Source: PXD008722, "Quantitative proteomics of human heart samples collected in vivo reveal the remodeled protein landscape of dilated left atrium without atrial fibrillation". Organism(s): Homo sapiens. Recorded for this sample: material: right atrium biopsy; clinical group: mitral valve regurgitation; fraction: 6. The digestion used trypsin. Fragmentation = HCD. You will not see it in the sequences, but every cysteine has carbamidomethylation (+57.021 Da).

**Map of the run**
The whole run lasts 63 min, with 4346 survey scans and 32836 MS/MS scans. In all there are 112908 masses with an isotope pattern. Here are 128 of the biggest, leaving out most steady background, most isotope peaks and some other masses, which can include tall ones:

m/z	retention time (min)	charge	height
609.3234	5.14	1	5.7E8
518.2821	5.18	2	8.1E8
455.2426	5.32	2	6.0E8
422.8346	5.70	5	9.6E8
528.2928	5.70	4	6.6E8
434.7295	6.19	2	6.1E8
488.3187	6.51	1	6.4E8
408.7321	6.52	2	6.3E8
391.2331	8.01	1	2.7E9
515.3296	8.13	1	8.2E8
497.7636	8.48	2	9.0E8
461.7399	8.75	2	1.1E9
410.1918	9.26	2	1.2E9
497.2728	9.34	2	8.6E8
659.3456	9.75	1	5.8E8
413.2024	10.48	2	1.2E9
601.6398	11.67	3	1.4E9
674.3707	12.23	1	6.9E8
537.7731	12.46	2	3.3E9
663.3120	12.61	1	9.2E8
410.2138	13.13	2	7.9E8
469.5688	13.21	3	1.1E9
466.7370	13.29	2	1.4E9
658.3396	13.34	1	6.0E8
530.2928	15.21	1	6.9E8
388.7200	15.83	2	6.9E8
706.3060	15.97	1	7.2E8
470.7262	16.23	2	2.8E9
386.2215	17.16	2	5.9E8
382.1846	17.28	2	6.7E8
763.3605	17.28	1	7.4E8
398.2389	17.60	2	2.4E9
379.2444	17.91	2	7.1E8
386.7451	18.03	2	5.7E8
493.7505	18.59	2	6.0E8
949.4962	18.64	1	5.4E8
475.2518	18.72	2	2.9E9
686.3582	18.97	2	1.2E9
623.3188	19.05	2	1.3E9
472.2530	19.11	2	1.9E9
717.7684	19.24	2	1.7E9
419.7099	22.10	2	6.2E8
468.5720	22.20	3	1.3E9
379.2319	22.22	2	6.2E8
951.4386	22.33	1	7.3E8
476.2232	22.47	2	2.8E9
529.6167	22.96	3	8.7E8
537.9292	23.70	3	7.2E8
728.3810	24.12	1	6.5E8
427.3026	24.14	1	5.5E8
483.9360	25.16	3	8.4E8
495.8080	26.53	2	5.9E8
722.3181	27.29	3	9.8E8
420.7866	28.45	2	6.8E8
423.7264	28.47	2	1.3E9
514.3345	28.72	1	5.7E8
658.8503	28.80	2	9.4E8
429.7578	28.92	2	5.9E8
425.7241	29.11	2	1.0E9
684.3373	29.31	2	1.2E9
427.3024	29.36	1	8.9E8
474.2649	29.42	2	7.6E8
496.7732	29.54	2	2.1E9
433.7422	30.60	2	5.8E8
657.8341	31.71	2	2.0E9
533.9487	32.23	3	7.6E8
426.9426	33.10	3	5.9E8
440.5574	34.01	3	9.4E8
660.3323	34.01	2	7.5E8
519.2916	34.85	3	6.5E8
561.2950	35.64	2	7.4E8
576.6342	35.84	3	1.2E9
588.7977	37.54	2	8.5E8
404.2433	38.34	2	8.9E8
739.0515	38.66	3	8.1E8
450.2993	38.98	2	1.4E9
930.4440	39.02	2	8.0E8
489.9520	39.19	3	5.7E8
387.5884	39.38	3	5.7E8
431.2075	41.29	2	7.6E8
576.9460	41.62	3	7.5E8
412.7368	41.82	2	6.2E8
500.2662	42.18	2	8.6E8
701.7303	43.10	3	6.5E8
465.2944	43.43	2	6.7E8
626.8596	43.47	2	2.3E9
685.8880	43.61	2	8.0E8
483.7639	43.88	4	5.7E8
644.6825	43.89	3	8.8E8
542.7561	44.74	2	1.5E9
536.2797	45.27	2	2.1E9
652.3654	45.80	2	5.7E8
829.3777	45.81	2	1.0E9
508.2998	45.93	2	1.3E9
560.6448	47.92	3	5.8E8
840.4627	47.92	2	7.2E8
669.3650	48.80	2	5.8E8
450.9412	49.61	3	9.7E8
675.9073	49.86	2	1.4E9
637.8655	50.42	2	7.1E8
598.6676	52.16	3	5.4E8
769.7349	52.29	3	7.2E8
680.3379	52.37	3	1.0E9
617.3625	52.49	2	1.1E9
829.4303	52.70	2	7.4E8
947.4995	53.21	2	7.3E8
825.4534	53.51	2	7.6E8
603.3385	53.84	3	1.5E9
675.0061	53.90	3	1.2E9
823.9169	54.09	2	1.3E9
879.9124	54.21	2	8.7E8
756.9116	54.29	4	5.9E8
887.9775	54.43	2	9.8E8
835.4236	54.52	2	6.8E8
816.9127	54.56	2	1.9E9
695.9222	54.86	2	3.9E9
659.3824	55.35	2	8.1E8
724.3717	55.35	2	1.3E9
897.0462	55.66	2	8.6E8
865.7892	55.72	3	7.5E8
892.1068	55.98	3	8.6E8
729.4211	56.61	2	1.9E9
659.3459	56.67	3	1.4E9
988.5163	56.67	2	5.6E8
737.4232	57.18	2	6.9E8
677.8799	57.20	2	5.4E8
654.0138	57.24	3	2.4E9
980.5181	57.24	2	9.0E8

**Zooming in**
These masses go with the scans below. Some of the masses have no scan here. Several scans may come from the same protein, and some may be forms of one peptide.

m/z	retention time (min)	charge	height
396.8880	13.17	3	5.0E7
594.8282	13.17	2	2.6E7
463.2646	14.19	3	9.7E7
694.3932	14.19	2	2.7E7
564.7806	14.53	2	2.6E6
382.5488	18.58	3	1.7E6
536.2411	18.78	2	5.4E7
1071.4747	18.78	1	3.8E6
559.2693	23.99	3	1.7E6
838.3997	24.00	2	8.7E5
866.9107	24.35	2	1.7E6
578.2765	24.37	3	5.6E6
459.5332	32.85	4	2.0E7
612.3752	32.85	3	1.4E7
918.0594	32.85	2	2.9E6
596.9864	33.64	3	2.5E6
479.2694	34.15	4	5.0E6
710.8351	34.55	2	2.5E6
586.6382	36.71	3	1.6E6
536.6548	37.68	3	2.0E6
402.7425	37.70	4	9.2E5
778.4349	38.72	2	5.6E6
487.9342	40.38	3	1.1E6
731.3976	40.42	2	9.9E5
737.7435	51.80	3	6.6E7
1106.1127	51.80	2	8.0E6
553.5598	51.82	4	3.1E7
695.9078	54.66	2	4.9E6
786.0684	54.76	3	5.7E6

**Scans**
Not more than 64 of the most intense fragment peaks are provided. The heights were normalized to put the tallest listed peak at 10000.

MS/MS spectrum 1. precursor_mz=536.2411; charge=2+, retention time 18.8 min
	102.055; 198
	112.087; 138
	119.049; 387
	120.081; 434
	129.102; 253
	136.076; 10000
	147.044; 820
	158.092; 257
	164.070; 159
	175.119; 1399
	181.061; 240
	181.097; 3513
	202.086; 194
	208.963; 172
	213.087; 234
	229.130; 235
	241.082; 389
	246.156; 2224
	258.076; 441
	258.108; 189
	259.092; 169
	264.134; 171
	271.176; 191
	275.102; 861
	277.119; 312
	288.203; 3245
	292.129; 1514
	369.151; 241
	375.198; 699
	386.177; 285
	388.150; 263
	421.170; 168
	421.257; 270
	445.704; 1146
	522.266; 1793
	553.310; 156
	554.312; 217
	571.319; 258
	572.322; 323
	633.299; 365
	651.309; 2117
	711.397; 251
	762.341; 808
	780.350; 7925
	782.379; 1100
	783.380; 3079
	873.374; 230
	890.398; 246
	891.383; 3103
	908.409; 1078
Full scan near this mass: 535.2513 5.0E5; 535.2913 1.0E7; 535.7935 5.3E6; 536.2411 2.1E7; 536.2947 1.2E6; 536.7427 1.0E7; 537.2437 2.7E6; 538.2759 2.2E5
Assigned peaks: 175.119 is y1; 246.156 is y2; 375.198 is y3; 522.266 is y4; 651.309 is y5; 780.350 is y6; 908.409 is y7; 292.129 is b2; 421.170 is b3; 158.092 is y1-17; 229.130 is y2-17; 633.299 is y5-18; 762.341 is y6-18; 890.398 is y7-18; 891.383 is y7-17; 445.704 is y7-18^2; 275.102 is b2-17; 264.134 is a2; 241.082 is int EE-18; 258.108 is int QE; 259.092 is int EE; 277.119 is int EF; 102.055 is imm. E; 112.087 is imm. R-17; 120.081 is imm. F; 136.076 is imm. Y
Putative peptide: YQEEFEAR - 0.99

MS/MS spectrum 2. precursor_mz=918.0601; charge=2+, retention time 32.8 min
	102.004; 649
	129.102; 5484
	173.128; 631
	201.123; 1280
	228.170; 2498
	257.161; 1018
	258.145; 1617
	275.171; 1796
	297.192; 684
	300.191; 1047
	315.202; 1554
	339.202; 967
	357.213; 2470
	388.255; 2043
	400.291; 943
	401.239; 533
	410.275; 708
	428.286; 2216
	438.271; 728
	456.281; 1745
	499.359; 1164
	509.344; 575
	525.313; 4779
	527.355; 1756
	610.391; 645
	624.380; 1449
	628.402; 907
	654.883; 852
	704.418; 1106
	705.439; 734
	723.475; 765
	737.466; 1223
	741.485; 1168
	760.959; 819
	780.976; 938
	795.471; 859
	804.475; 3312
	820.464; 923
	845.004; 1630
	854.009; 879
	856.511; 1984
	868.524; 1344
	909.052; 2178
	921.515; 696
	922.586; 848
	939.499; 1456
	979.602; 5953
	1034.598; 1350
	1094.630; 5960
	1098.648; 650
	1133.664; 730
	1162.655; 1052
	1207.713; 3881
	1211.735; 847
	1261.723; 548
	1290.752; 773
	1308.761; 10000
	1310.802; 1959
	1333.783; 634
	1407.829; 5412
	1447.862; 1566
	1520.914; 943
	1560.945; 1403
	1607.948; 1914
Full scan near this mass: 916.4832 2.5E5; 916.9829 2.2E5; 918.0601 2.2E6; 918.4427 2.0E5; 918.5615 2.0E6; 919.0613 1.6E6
Assigned peaks: 275.171 is y2; 388.255 is y3; 525.313 is y4; 624.380 is y5; 737.466 is y6; 922.586 is y8; 979.602 is y9; 1094.630 is y10; 1207.713 is y11; 1308.761 is y12; 654.883 is y12^2; 1407.829 is y13; 704.418 is y13^2; 1520.914 is y14; 760.959 is y14^2; 1607.948 is y15; 804.475 is y15^2; 868.524 is y16^2; 228.170 is b2; 315.202 is b3; 428.286 is b4; 527.355 is b5; 628.402 is b6; 741.485 is b7; 856.511 is b8; 1098.648 is b11; 1211.735 is b12; 1310.802 is b13; 1447.862 is b14; 1560.945 is b15; 780.976 is b15^2; 845.004 is b16^2; 129.102 is y1-18; 257.161 is y2-18; 258.145 is y2-17; 1290.752 is y12-18; 795.471 is y15-18^2; 297.192 is b3-18; 410.275 is b4-18; 509.344 is b5-18; 610.391 is b6-18; 723.475 is b7-18; 400.291 is a4; 499.359 is a5; 909.052 is parent-18^2; 173.128 is int SI-28; 201.123 is int SI; 300.191 is int SIV; 401.239 is int SIVT
Putative peptide: VKSIVTLDGGKLVHLQK - 0.99

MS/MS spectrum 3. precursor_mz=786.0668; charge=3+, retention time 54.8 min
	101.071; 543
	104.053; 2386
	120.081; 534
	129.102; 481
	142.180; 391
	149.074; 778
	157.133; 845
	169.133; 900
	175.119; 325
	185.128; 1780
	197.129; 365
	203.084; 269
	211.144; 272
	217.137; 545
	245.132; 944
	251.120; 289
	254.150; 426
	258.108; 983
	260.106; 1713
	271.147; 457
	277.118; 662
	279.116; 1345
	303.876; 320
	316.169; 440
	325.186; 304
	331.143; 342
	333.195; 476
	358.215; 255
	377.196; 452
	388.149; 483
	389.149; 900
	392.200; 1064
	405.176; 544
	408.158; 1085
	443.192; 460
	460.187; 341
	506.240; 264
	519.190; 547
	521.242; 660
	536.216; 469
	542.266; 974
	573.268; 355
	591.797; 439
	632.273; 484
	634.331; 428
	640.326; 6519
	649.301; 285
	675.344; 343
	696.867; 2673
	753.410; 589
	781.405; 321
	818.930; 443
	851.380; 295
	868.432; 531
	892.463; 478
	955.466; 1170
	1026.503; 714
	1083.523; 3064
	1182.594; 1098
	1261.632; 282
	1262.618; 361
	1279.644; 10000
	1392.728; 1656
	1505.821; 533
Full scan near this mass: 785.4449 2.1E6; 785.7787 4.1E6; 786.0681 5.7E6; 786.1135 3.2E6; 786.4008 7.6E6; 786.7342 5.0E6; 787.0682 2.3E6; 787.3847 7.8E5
Assigned peaks: 175.119 is y1; 377.196 is y3; 506.240 is y4; 634.331 is y5; 781.405 is y6; 868.432 is y7; 955.466 is y8; 1026.503 is y9; 1083.523 is y10; 542.266 is y10^2; 1182.594 is y11; 591.797 is y11^2; 1279.644 is y12; 640.326 is y12^2; 1392.728 is y13; 696.867 is y13^2; 1505.821 is y14; 753.410 is y14^2; 818.930 is y15^2; 892.463 is y16^2; 185.128 is b2; 316.169 is b3; 573.268 is b5; 851.380 is b7; 1261.632 is y12-18; 1262.618 is y12-17; 157.133 is a2; 169.133 is int PV-28; 197.129 is int PV; 203.084 is int AM; 211.144 is int LP; 217.137 is int MI-28; 245.132 is int MI; 251.120 is int FM-28; 254.150 is int PVG; 258.108 is int QE; 260.106 is int MQ; 277.118 is int EF; 279.116 is int FM; 325.186 is int PVGA; 331.143 is int AMQ; 358.215 is int MIL; 389.149 is int MQE; 392.200 is int FMI; 405.176 is int QEF; 408.158 is int EFM; 460.187 is int AMQE; 521.242 is int EFMI; 536.216 is int MQEF; 101.071 is imm. Q; 104.053 is imm. M; 120.081 is imm. F
Putative peptide: LAMQEFMILPVGASSFKEAMR - 0.99

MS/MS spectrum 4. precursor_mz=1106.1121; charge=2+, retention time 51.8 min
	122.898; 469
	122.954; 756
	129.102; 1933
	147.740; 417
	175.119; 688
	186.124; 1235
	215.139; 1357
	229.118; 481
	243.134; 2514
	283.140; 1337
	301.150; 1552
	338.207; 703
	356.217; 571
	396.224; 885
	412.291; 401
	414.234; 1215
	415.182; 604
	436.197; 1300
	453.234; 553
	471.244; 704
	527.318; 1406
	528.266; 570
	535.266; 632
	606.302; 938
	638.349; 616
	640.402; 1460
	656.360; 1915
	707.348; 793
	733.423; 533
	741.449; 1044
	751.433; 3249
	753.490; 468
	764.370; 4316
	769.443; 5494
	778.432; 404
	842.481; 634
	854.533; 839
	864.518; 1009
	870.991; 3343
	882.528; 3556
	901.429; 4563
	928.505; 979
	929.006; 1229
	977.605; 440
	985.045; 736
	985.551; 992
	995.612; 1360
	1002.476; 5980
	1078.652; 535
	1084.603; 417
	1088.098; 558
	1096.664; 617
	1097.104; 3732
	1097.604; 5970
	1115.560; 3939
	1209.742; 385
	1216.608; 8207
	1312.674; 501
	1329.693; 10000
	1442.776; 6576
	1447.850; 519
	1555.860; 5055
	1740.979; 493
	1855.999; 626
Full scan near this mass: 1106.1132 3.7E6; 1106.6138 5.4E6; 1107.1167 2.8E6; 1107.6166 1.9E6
Assigned peaks: 175.119 is y1; 436.197 is y3; 535.266 is y4; 606.302 is y5; 707.348 is y6; 764.370 is y7; 901.429 is y8; 1002.476 is y9; 1115.560 is y10; 1216.608 is y11; 1329.693 is y12; 1442.776 is y13; 1555.860 is y14; 778.432 is y14^2; 842.481 is y15^2; 1740.979 is y16; 870.991 is y16^2; 1855.999 is y17; 928.505 is y17^2; 985.045 is y18^2; 243.134 is b2; 356.217 is b3; 471.244 is b4; 528.266 is b5; 656.360 is b6; 769.443 is b7; 882.528 is b8; 995.612 is b9; 1096.664 is b10; 1209.742 is b11; 1447.850 is b13; 1312.674 is y12-17; 338.207 is b3-18; 453.234 is b4-18; 638.349 is b6-18; 751.433 is b7-18; 864.518 is b8-18; 977.605 is b9-18; 1078.652 is b10-18; 215.139 is a2; 741.449 is a7; 854.533 is a8; 1097.104 is parent-18^2; 1097.604 is parent-17^2; 186.124 is int GK; 229.118 is int ID; 301.150 is int DGK; 412.291 is int GKLI; 414.234 is int IDGK; 929.006 is y17^2 iso1; 985.551 is y18^2 iso1
Putative peptide: ELIDGKLILTLTHGTAVCTR - 0.99

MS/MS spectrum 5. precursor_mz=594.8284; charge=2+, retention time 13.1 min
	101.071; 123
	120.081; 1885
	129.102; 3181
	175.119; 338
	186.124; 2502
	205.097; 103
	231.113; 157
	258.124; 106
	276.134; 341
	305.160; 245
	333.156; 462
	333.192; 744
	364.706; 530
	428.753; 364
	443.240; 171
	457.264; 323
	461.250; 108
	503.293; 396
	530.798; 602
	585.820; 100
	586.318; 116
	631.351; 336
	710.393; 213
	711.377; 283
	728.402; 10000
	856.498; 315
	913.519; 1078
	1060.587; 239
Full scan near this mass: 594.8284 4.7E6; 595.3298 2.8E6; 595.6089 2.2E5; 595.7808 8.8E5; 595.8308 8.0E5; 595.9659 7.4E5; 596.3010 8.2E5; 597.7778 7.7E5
Assigned peaks: 175.119 is y1; 503.293 is y5; 631.351 is y6; 728.402 is y7; 364.706 is y7^2; 856.498 is y8; 428.753 is y8^2; 913.519 is y9; 457.264 is y9^2; 1060.587 is y10; 530.798 is y10^2; 276.134 is b3; 333.156 is b4; 461.250 is b5; 710.393 is y7-18; 711.377 is y7-17; 258.124 is b3-18; 443.240 is b5-18; 101.071 is a2; 305.160 is a4; 585.820 is parent-18^2; 586.318 is parent-17^2; 186.124 is int GK; 205.097 is int FG; 333.192 is int FGK; 120.081 is imm. F
Putative peptide: GAFGKPQGTVAR - 0.99

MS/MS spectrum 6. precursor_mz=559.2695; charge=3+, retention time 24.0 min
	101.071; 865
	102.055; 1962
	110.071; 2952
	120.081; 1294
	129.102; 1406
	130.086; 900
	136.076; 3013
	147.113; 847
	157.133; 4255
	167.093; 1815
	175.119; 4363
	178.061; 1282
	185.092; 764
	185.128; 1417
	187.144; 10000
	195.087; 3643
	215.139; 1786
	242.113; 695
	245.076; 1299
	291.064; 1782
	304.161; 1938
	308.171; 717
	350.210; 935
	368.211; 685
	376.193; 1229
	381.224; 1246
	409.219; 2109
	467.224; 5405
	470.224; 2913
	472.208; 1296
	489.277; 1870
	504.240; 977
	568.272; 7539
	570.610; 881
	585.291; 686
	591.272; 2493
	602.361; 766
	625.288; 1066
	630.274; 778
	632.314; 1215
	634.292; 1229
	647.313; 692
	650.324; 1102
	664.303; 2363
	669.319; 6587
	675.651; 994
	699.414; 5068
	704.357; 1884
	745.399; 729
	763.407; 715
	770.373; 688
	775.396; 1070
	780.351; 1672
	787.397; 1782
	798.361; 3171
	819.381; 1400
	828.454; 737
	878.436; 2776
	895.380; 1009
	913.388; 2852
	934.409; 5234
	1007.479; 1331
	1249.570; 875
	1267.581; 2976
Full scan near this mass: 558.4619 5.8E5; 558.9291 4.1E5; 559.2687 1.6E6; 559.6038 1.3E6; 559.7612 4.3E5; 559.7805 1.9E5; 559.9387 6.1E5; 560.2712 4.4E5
Assigned peaks: 175.119 is y1; 304.161 is y2; 467.224 is y3; 568.272 is y4; 669.319 is y5; 798.361 is y6; 913.388 is y7; 1267.581 is y11; 634.292 is y11^2; 215.139 is b2; 409.219 is b4; 650.324 is b7; 763.407 is b8; 878.436 is b9; 1007.479 is b10; 504.240 is b10^2; 780.351 is y6-18; 895.380 is y7-18; 1249.570 is y11-18; 625.288 is y11-18^2; 632.314 is b7-18; 745.399 is b8-18; 187.144 is a2; 381.224 is a4; 167.093 is int GH-28; 195.087 is int GH; 242.113 is int PGS; 245.076 is int DE; 308.171 is int LGH; 470.224 is int PGSLD; 102.055 is imm. E; 110.071 is imm. H; 136.076 is imm. Y
Putative peptide: TLGHPGSLDETTYER - 0.99

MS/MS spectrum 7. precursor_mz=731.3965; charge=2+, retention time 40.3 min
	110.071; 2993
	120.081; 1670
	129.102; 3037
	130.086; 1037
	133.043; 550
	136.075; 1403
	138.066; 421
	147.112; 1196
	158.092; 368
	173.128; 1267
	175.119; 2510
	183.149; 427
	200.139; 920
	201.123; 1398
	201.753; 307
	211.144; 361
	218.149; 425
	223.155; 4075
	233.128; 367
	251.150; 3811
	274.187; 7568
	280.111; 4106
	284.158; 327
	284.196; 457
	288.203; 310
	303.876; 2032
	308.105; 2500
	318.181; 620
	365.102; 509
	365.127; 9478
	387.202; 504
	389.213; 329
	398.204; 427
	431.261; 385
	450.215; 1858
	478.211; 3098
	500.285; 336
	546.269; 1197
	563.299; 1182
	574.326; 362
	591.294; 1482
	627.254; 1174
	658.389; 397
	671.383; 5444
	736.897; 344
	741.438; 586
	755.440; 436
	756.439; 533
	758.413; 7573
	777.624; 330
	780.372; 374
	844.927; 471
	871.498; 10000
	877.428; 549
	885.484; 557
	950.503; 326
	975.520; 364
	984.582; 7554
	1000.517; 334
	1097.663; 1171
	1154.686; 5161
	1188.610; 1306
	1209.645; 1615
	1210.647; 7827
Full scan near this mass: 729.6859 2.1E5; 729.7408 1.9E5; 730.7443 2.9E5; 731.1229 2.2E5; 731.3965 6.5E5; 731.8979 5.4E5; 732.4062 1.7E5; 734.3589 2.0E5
Assigned peaks: 175.119 is y1; 274.187 is y2; 389.213 is y3; 574.326 is y5; 671.383 is y6; 758.413 is y7; 871.498 is y8; 984.582 is y9; 1097.663 is y10; 1154.686 is y11; 308.105 is b2; 365.127 is b3; 478.211 is b4; 591.294 is b5; 1188.610 is b11; 158.092 is y1-17; 500.285 is y4-17; 133.043 is a1; 280.111 is a2; 450.215 is a4; 563.299 is a5; 173.128 is int LS-28; 201.123 is int LS; 284.196 is int GLL; 318.181 is int FGL; 398.204 is int PGKD; 431.261 is int FGLL; 120.081 is imm. F
Putative peptide: CFGLLLSPGKDVR - 0.99

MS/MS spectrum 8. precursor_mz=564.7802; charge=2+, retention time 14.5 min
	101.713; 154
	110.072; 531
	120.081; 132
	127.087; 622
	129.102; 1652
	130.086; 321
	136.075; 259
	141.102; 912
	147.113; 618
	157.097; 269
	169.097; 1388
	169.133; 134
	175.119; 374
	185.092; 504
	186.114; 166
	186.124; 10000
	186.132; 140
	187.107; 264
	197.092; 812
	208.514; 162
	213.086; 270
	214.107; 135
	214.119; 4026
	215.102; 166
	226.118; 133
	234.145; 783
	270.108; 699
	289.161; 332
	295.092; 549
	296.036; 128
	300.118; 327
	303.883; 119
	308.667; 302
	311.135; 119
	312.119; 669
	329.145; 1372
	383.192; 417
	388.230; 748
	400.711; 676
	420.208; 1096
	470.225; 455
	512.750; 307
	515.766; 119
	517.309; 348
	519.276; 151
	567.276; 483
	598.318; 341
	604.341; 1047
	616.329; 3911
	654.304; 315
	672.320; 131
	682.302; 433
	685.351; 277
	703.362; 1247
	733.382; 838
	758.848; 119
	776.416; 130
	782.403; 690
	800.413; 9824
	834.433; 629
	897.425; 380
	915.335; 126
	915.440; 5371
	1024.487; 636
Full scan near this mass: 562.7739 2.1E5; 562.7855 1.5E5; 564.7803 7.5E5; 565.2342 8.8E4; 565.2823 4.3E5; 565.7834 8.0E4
Assigned peaks: 147.113 is y1; 234.145 is y2; 420.208 is y4; 519.276 is y5; 616.329 is y6; 308.667 is y6^2; 703.362 is y7; 800.413 is y8; 400.711 is y8^2; 915.440 is y9; 214.119 is b2; 329.145 is b3; 129.102 is y1-18; 130.086 is y1-17; 598.318 is y6-18; 685.351 is y7-18; 782.403 is y8-18; 897.425 is y9-18; 197.092 is b2-17; 311.135 is b3-18; 312.119 is b3-17; 186.124 is a2; 157.097 is int VG; 185.092 is int PS; 187.107 is int VD-28; 213.086 is int DP; 215.102 is int VD; 300.118 is int DPS; 383.192 is int PVGE; 470.225 is int PVGES; 567.276 is int PSPVGE
Putative peptide: NVDPSPVGESK - 0.99

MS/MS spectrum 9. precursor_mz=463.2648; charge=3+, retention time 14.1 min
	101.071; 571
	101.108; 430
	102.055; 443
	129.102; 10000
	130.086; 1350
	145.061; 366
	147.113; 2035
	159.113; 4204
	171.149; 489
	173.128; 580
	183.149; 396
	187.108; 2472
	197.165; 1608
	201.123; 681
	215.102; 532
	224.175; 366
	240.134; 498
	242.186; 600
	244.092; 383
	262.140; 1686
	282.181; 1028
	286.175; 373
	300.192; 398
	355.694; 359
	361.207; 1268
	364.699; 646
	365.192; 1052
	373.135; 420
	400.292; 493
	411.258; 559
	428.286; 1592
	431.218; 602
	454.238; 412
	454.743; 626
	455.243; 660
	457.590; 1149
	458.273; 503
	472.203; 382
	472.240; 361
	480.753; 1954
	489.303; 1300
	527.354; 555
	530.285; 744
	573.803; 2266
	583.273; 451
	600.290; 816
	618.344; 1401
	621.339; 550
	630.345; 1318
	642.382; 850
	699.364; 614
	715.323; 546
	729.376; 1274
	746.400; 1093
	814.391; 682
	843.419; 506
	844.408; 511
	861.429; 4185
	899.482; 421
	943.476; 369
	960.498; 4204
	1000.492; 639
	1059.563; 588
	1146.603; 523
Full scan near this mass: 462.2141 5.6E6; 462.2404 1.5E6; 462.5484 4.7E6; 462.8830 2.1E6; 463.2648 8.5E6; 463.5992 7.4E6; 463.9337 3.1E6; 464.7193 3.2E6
Assigned peaks: 147.113 is y1; 262.140 is y2; 361.207 is y3; 489.303 is y4; 618.344 is y5; 746.400 is y6; 861.429 is y7; 431.218 is y7^2; 960.498 is y8; 480.753 is y8^2; 1059.563 is y9; 530.285 is y9^2; 1146.603 is y10; 573.803 is y10^2; 630.345 is y11^2; 242.186 is b2; 428.286 is b4; 527.354 is b5; 642.382 is b6; 899.482 is b8; 621.339 is b11^2; 129.102 is y1-18; 130.086 is y1-17; 729.376 is y6-17; 364.699 is y6-18^2; 365.192 is y6-17^2; 843.419 is y7-18; 844.408 is y7-17; 943.476 is y8-17; 472.240 is y8-17^2; 224.175 is b2-18; 411.258 is b4-17; 101.108 is a1; 400.292 is a4; 457.590 is parent-17^3; 159.113 is int SV-28; 173.128 is int LS-28; 187.108 is int SV; 201.123 is int LS; 215.102 is int VD; 244.092 is int DQ; 282.181 is int LSV-18; 286.175 is int SVV; 300.192 is int LSV; 373.135 is int DQE; 472.203 is int VDQE; 101.071 is imm. Q; 102.055 is imm. E
Putative peptide: KLSVVDQEKVDK - 0.99

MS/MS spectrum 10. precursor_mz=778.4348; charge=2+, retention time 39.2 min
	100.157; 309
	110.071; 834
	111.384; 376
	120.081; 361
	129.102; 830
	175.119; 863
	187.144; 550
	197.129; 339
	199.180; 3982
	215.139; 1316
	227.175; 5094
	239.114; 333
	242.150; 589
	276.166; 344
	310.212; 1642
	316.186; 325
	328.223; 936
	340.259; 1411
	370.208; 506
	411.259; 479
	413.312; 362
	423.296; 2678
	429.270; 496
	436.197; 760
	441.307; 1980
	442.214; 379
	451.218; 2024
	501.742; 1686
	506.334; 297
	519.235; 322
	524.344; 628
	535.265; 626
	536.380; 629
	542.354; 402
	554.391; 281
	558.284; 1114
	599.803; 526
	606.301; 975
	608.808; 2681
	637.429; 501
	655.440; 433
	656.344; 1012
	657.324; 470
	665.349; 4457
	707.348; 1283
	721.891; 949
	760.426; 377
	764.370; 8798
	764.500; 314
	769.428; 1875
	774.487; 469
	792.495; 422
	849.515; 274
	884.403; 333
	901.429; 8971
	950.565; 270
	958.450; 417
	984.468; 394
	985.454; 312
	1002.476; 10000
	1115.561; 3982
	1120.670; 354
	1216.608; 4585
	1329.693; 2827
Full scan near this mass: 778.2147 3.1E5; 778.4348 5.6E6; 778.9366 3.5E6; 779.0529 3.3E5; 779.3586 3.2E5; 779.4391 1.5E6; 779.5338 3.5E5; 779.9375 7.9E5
Compared with scan 4, the neutral mass is about 655.35 Da lighter. The peaks in common include that scan's y5, y6, y7, y8, y9, y10, y11 and y12. Moved by the same mass: scan 4's b8 to 227.175 (b2 here), b9 to 340.259 (b3 here), b10 to 441.307 (b4 here), b11 to 554.391 (b5 here), b13 to 792.495 (b7 here).
Assigned peaks: 175.119 is y1; 276.166 is y2; 436.197 is y3; 535.265 is y4; 606.301 is y5; 707.348 is y6; 764.370 is y7; 901.429 is y8; 451.218 is y8^2; 1002.476 is y9; 501.742 is y9^2; 1115.561 is y10; 558.284 is y10^2; 1216.608 is y11; 608.808 is y11^2; 1329.693 is y12; 665.349 is y12^2; 721.891 is y13^2; 227.175 is b2; 340.259 is b3; 441.307 is b4; 554.391 is b5; 655.440 is b6; 792.495 is b7; 849.515 is b8; 950.565 is b9; 1120.670 is b11; 884.403 is y8-17; 442.214 is y8-18^2; 984.468 is y9-18; 985.454 is y9-17; 599.803 is y11-18^2; 656.344 is y12-18^2; 423.296 is b4-18; 536.380 is b5-18; 637.429 is b6-18; 774.487 is b7-18; 199.180 is a2; 413.312 is a4; 764.500 is a7; 769.428 is parent-18^2; 187.144 is int LT-28; 197.129 is int LT-18; 215.139 is int LT; 239.114 is int TH; 310.212 is int ILT-18; 316.186 is int TLT; 328.223 is int ILT; 429.270 is int LTLT; 110.071 is imm. H
Putative peptide: LILTLTHGTAVCTR - 0.99

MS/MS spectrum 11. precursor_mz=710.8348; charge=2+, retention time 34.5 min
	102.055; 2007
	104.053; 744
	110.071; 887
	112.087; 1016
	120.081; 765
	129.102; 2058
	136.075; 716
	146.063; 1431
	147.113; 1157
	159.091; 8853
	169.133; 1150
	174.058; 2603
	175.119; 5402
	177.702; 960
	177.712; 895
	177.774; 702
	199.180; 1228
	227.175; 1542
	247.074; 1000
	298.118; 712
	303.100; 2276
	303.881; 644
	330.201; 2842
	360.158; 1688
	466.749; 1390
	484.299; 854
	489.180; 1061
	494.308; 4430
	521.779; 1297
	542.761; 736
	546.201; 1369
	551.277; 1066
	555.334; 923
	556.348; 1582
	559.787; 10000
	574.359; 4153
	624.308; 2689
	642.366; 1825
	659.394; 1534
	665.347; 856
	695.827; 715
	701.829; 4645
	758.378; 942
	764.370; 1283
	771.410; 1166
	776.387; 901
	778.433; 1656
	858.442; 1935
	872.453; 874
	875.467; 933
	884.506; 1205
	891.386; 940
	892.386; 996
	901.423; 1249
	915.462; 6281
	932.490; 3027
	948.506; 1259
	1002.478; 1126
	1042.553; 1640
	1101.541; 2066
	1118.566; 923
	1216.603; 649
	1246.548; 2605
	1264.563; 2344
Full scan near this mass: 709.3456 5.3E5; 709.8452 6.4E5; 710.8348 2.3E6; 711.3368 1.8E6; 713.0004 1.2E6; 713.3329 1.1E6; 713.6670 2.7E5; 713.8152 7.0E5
Assigned peaks: 175.119 is y1; 659.394 is y6; 330.201 is y6^2; 875.467 is y8; 932.490 is y9; 466.749 is y9^2; 1118.566 is y10; 559.787 is y10^2; 624.308 is y11^2; 174.058 is b1; 303.100 is b2; 489.180 is b3; 546.201 is b4; 1246.548 is b11; 484.299 is y4-17; 555.334 is y5-17; 642.366 is y6-17; 771.410 is y7-17; 858.442 is y8-17; 915.462 is y9-17; 1101.541 is y10-17; 551.277 is y10-17^2; 146.063 is a1; 701.829 is parent-18^2; 102.055 is imm. E; 104.053 is imm. M; 112.087 is imm. R-17; 159.091 is imm. W
Putative peptide: (+42.01)-MEWGSESAAVRR - 0.99

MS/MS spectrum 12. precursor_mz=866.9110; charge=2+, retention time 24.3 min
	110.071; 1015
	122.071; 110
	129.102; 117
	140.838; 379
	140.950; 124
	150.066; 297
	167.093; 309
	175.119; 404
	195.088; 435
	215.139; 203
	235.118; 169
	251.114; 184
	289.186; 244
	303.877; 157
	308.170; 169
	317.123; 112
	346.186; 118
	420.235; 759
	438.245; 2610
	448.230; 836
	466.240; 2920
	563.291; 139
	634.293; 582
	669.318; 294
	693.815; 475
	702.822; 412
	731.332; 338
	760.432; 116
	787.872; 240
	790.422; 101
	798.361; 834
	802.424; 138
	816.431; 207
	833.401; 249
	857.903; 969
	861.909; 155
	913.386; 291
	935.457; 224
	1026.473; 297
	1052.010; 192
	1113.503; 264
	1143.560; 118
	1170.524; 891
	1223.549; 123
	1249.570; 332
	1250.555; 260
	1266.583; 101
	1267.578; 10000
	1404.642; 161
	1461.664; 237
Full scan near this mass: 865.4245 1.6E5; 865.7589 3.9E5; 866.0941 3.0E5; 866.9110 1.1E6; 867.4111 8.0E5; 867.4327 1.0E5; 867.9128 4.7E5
Relative to scan 6, this peptide measures about 57.02 Da heavier. The peaks in common include scan 6's y1, y5, y6, y7, y11 and y11^2. Moved by the same mass: that scan's b4 to 466.240 (b5 here), b9 to 935.457 (b10 here).
Assigned peaks: 175.119 is y1; 669.318 is y5; 798.361 is y6; 913.386 is y7; 1026.473 is y8; 1113.503 is y9; 1170.524 is y10; 1267.578 is y11; 634.293 is y11^2; 1404.642 is y12; 702.822 is y12^2; 1461.664 is y13; 731.332 is y13^2; 787.872 is y14^2; 466.240 is b5; 563.291 is b6; 935.457 is b10; 1266.583 is b13; 1249.570 is y11-18; 1250.555 is y11-17; 693.815 is y12-18^2; 448.230 is b5-18; 802.424 is b9-18; 438.245 is a5; 857.903 is parent-18^2; 167.093 is int GH-28; 195.088 is int GH; 215.139 is int TL; 235.118 is int HP; 308.170 is int LGH; 110.071 is imm. H
Putative peptide: GTLGHPGSLDETTYER - 0.99

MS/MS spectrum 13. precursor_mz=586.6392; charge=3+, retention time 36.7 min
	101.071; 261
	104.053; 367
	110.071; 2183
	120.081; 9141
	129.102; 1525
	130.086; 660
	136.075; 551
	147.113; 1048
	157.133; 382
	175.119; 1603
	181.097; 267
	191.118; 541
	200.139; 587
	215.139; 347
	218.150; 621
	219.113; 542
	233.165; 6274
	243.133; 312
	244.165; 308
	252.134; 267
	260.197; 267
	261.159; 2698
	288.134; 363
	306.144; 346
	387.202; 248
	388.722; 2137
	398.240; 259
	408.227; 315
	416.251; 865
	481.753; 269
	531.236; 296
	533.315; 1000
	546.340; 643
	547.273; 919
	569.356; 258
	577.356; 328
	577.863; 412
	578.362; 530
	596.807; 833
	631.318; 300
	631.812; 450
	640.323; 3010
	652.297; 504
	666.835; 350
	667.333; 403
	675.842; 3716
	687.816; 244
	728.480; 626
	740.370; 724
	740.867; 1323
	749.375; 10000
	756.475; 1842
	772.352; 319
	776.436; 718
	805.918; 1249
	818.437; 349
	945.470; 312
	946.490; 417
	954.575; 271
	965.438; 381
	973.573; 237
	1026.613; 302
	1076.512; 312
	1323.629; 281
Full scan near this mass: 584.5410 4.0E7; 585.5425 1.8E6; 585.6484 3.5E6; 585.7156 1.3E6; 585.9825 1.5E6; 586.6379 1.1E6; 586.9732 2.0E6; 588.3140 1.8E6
Assigned peaks: 175.119 is y1; 533.315 is y4; 776.436 is y6; 388.722 is y6^2; 481.753 is y8^2; 547.273 is y9^2; 596.807 is y10^2; 640.323 is y11^2; 675.842 is y12^2; 749.375 is y13^2; 805.918 is y14^2; 261.159 is b2; 408.227 is b3; 631.318 is y5-17; 945.470 is y8-17; 1076.512 is y9-17; 631.812 is y11-17^2; 666.835 is y12-18^2; 667.333 is y12-17^2; 740.370 is y13-18^2; 740.867 is y13-17^2; 233.165 is a2; 191.118 is int FA-28; 219.113 is int FA; 288.134 is int FAS-18; 306.144 is int FAS; 104.053 is imm. M; 120.081 is imm. F
Putative peptide: FLFASVMADKDTTRR - 0.99

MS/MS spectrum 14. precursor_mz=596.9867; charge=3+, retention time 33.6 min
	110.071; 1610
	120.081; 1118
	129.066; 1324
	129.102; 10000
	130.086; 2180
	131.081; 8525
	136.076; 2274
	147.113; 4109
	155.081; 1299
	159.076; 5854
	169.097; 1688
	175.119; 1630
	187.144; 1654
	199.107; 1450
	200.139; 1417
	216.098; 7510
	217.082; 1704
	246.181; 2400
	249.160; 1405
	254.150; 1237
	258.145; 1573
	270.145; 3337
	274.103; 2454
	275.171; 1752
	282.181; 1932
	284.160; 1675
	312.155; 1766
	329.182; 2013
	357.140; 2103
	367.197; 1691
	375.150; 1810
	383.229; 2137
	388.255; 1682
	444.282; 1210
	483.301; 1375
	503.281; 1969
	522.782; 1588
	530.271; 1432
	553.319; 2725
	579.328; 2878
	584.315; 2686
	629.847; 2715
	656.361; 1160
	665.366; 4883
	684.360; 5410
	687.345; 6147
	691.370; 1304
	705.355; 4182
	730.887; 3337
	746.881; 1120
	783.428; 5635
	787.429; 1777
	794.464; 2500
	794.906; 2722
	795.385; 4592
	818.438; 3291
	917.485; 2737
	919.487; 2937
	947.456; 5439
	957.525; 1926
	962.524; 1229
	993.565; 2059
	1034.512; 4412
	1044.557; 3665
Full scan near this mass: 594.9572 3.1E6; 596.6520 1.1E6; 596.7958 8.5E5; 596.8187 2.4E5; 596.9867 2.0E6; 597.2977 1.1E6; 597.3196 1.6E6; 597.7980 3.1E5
Assigned peaks: 147.113 is y1; 444.282 is y4; 794.464 is y7; 957.525 is y8; 1044.557 is y9; 522.782 is y9^2; 579.328 is y10^2; 629.847 is y11^2; 665.366 is y12^2; 730.887 is y13^2; 787.429 is y14^2; 216.098 is b2; 329.182 is b3; 129.102 is y1-18; 130.086 is y1-17; 656.361 is y12-18^2; 312.155 is b3-17; 110.071 is imm. H; 136.076 is imm. Y
Putative peptide: TNLMATLSYGHRPLSK - 0.99

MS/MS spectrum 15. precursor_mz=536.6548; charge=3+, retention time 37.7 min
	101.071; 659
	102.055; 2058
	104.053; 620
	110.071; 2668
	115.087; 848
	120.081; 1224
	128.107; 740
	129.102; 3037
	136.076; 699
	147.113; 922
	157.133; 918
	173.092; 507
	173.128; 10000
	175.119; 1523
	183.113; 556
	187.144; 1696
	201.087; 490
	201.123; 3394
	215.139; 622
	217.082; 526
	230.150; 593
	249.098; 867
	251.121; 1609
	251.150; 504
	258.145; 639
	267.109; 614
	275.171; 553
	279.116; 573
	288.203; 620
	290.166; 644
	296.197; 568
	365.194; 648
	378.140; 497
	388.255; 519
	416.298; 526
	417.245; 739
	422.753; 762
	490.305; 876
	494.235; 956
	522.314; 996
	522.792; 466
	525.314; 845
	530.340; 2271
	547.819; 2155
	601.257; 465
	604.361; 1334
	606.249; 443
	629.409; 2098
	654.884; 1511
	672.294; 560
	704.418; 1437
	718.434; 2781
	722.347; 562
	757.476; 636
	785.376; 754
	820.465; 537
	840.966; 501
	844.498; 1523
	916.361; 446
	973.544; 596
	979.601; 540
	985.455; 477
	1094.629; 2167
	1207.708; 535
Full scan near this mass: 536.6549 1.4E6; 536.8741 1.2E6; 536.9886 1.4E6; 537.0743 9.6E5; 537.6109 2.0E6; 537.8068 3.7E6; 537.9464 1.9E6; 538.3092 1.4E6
Relative to scan 2, this peptide measures about 227.16 Da lighter. Shared peaks include scan 2's y2, y3, y4, y9, y10, y11, y12^2 and y13^2. Shifted by that mass: that scan's b4 to 201.123 (b2 here).
Assigned peaks: 147.113 is y1; 275.171 is y2; 388.255 is y3; 525.314 is y4; 979.601 is y9; 490.305 is y9^2; 1094.629 is y10; 547.819 is y10^2; 1207.708 is y11; 604.361 is y11^2; 654.884 is y12^2; 704.418 is y13^2; 201.123 is b2; 129.102 is y1-18; 258.145 is y2-17; 183.113 is b2-18; 173.128 is a2; 187.144 is int TL-28; 215.139 is int TL; 251.150 is int HL; 101.071 is imm. Q; 110.071 is imm. H
Putative peptide: SIVTLDGGKLVHLQK - 0.99

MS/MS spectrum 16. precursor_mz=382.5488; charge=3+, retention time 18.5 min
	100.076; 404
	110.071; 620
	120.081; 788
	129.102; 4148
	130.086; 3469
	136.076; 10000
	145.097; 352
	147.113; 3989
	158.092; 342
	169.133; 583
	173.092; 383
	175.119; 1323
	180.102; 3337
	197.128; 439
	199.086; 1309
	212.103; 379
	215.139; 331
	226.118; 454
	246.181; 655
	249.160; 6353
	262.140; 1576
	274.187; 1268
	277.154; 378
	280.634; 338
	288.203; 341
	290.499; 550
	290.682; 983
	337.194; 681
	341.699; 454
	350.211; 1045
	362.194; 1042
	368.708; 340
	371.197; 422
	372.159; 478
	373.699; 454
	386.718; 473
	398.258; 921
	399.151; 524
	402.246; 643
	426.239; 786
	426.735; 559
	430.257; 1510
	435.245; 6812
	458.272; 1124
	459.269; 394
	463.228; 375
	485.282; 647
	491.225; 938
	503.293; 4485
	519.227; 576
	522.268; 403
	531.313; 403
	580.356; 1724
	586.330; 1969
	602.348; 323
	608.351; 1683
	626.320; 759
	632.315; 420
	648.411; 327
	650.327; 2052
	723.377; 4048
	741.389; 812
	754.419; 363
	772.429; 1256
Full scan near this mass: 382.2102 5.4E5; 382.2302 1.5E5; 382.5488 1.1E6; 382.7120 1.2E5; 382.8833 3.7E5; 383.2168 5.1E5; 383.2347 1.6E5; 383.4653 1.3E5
Assigned peaks: 147.113 is y1; 262.140 is y2; 772.429 is y7; 386.718 is y7^2; 435.245 is y8^2; 290.499 is y8^3; 277.154 is b2; 129.102 is y1-18; 130.086 is y1-17; 754.419 is y7-18; 426.239 is y8-18^2; 426.735 is y8-17^2; 249.160 is a2; 608.351 is int PSRGPL; 136.076 is imm. Y
Putative peptide: YIPSRGPLDK - 0.70

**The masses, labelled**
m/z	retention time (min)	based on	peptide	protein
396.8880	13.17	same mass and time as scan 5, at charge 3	GAFGKPQGTVAR	RPL10 (or a close relative)
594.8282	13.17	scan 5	GAFGKPQGTVAR	RPL10 (or a close relative)
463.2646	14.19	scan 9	KLSVVDQEKVDK	ENO3
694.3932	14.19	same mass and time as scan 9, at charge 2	KLSVVDQEKVDK	ENO3
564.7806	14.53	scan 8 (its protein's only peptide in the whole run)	NVDPSPVGESK	TBC1D1 (rests on one peptide)
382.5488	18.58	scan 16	YIPSRGPLDK (uncertain)	RPL10, if the peptide is right
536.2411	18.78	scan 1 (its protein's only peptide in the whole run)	YQEEFEAR	HSPB3 (rests on one peptide)
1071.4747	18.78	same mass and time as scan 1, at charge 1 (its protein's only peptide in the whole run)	YQEEFEAR	HSPB3 (rests on one peptide)
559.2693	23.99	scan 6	TLGHPGSLDETTYER	FXN
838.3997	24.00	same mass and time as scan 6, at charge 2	TLGHPGSLDETTYER	FXN
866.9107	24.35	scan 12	GTLGHPGSLDETTYER	FXN
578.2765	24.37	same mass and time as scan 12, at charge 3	GTLGHPGSLDETTYER	FXN
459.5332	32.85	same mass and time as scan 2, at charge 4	VKSIVTLDGGKLVHLQK	FABP3
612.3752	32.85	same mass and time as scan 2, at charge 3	VKSIVTLDGGKLVHLQK	FABP3
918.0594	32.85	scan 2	VKSIVTLDGGKLVHLQK	FABP3
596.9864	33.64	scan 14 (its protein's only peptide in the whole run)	TNLMATLSYGHRPLSK	SIK3 (rests on one peptide)
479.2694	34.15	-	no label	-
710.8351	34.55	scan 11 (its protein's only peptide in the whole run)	(+42.01)-MEWGSESAAVRR	ERMP1 (rests on one peptide)
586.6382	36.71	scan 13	FLFASVMADKDTTRR	SORT1
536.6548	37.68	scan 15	SIVTLDGGKLVHLQK	FABP3
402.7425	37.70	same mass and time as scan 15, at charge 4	SIVTLDGGKLVHLQK	FABP3
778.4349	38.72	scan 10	LILTLTHGTAVCTR	FABP3
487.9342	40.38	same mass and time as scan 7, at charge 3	CFGLLLSPGKDVR	RABGAP1
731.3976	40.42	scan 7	CFGLLLSPGKDVR	RABGAP1
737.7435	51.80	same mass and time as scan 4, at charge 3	ELIDGKLILTLTHGTAVCTR	FABP3
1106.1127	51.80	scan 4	ELIDGKLILTLTHGTAVCTR	FABP3
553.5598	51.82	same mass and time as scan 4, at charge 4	ELIDGKLILTLTHGTAVCTR	FABP3
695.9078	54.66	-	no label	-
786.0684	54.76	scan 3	LAMQEFMILPVGASSFKEAMR	ENO3

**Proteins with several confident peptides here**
- Scans 2, 4, 10 and 15: 4 peptides of Fatty acid-binding protein, heart (FABP3, P05413). These scans cover residues 81-97 and 108-127 of its 133 residues.
- Scans 3 and 9: 2 peptides of Beta-enolase (ENO3, P13929). These scans cover residues 81-92 and 163-183 of its 434 residues.
- Scans 6 and 12: 2 peptides of Frataxin, mitochondrial (FXN, Q16595). These scans cover residues 82-97 of its 210 residues.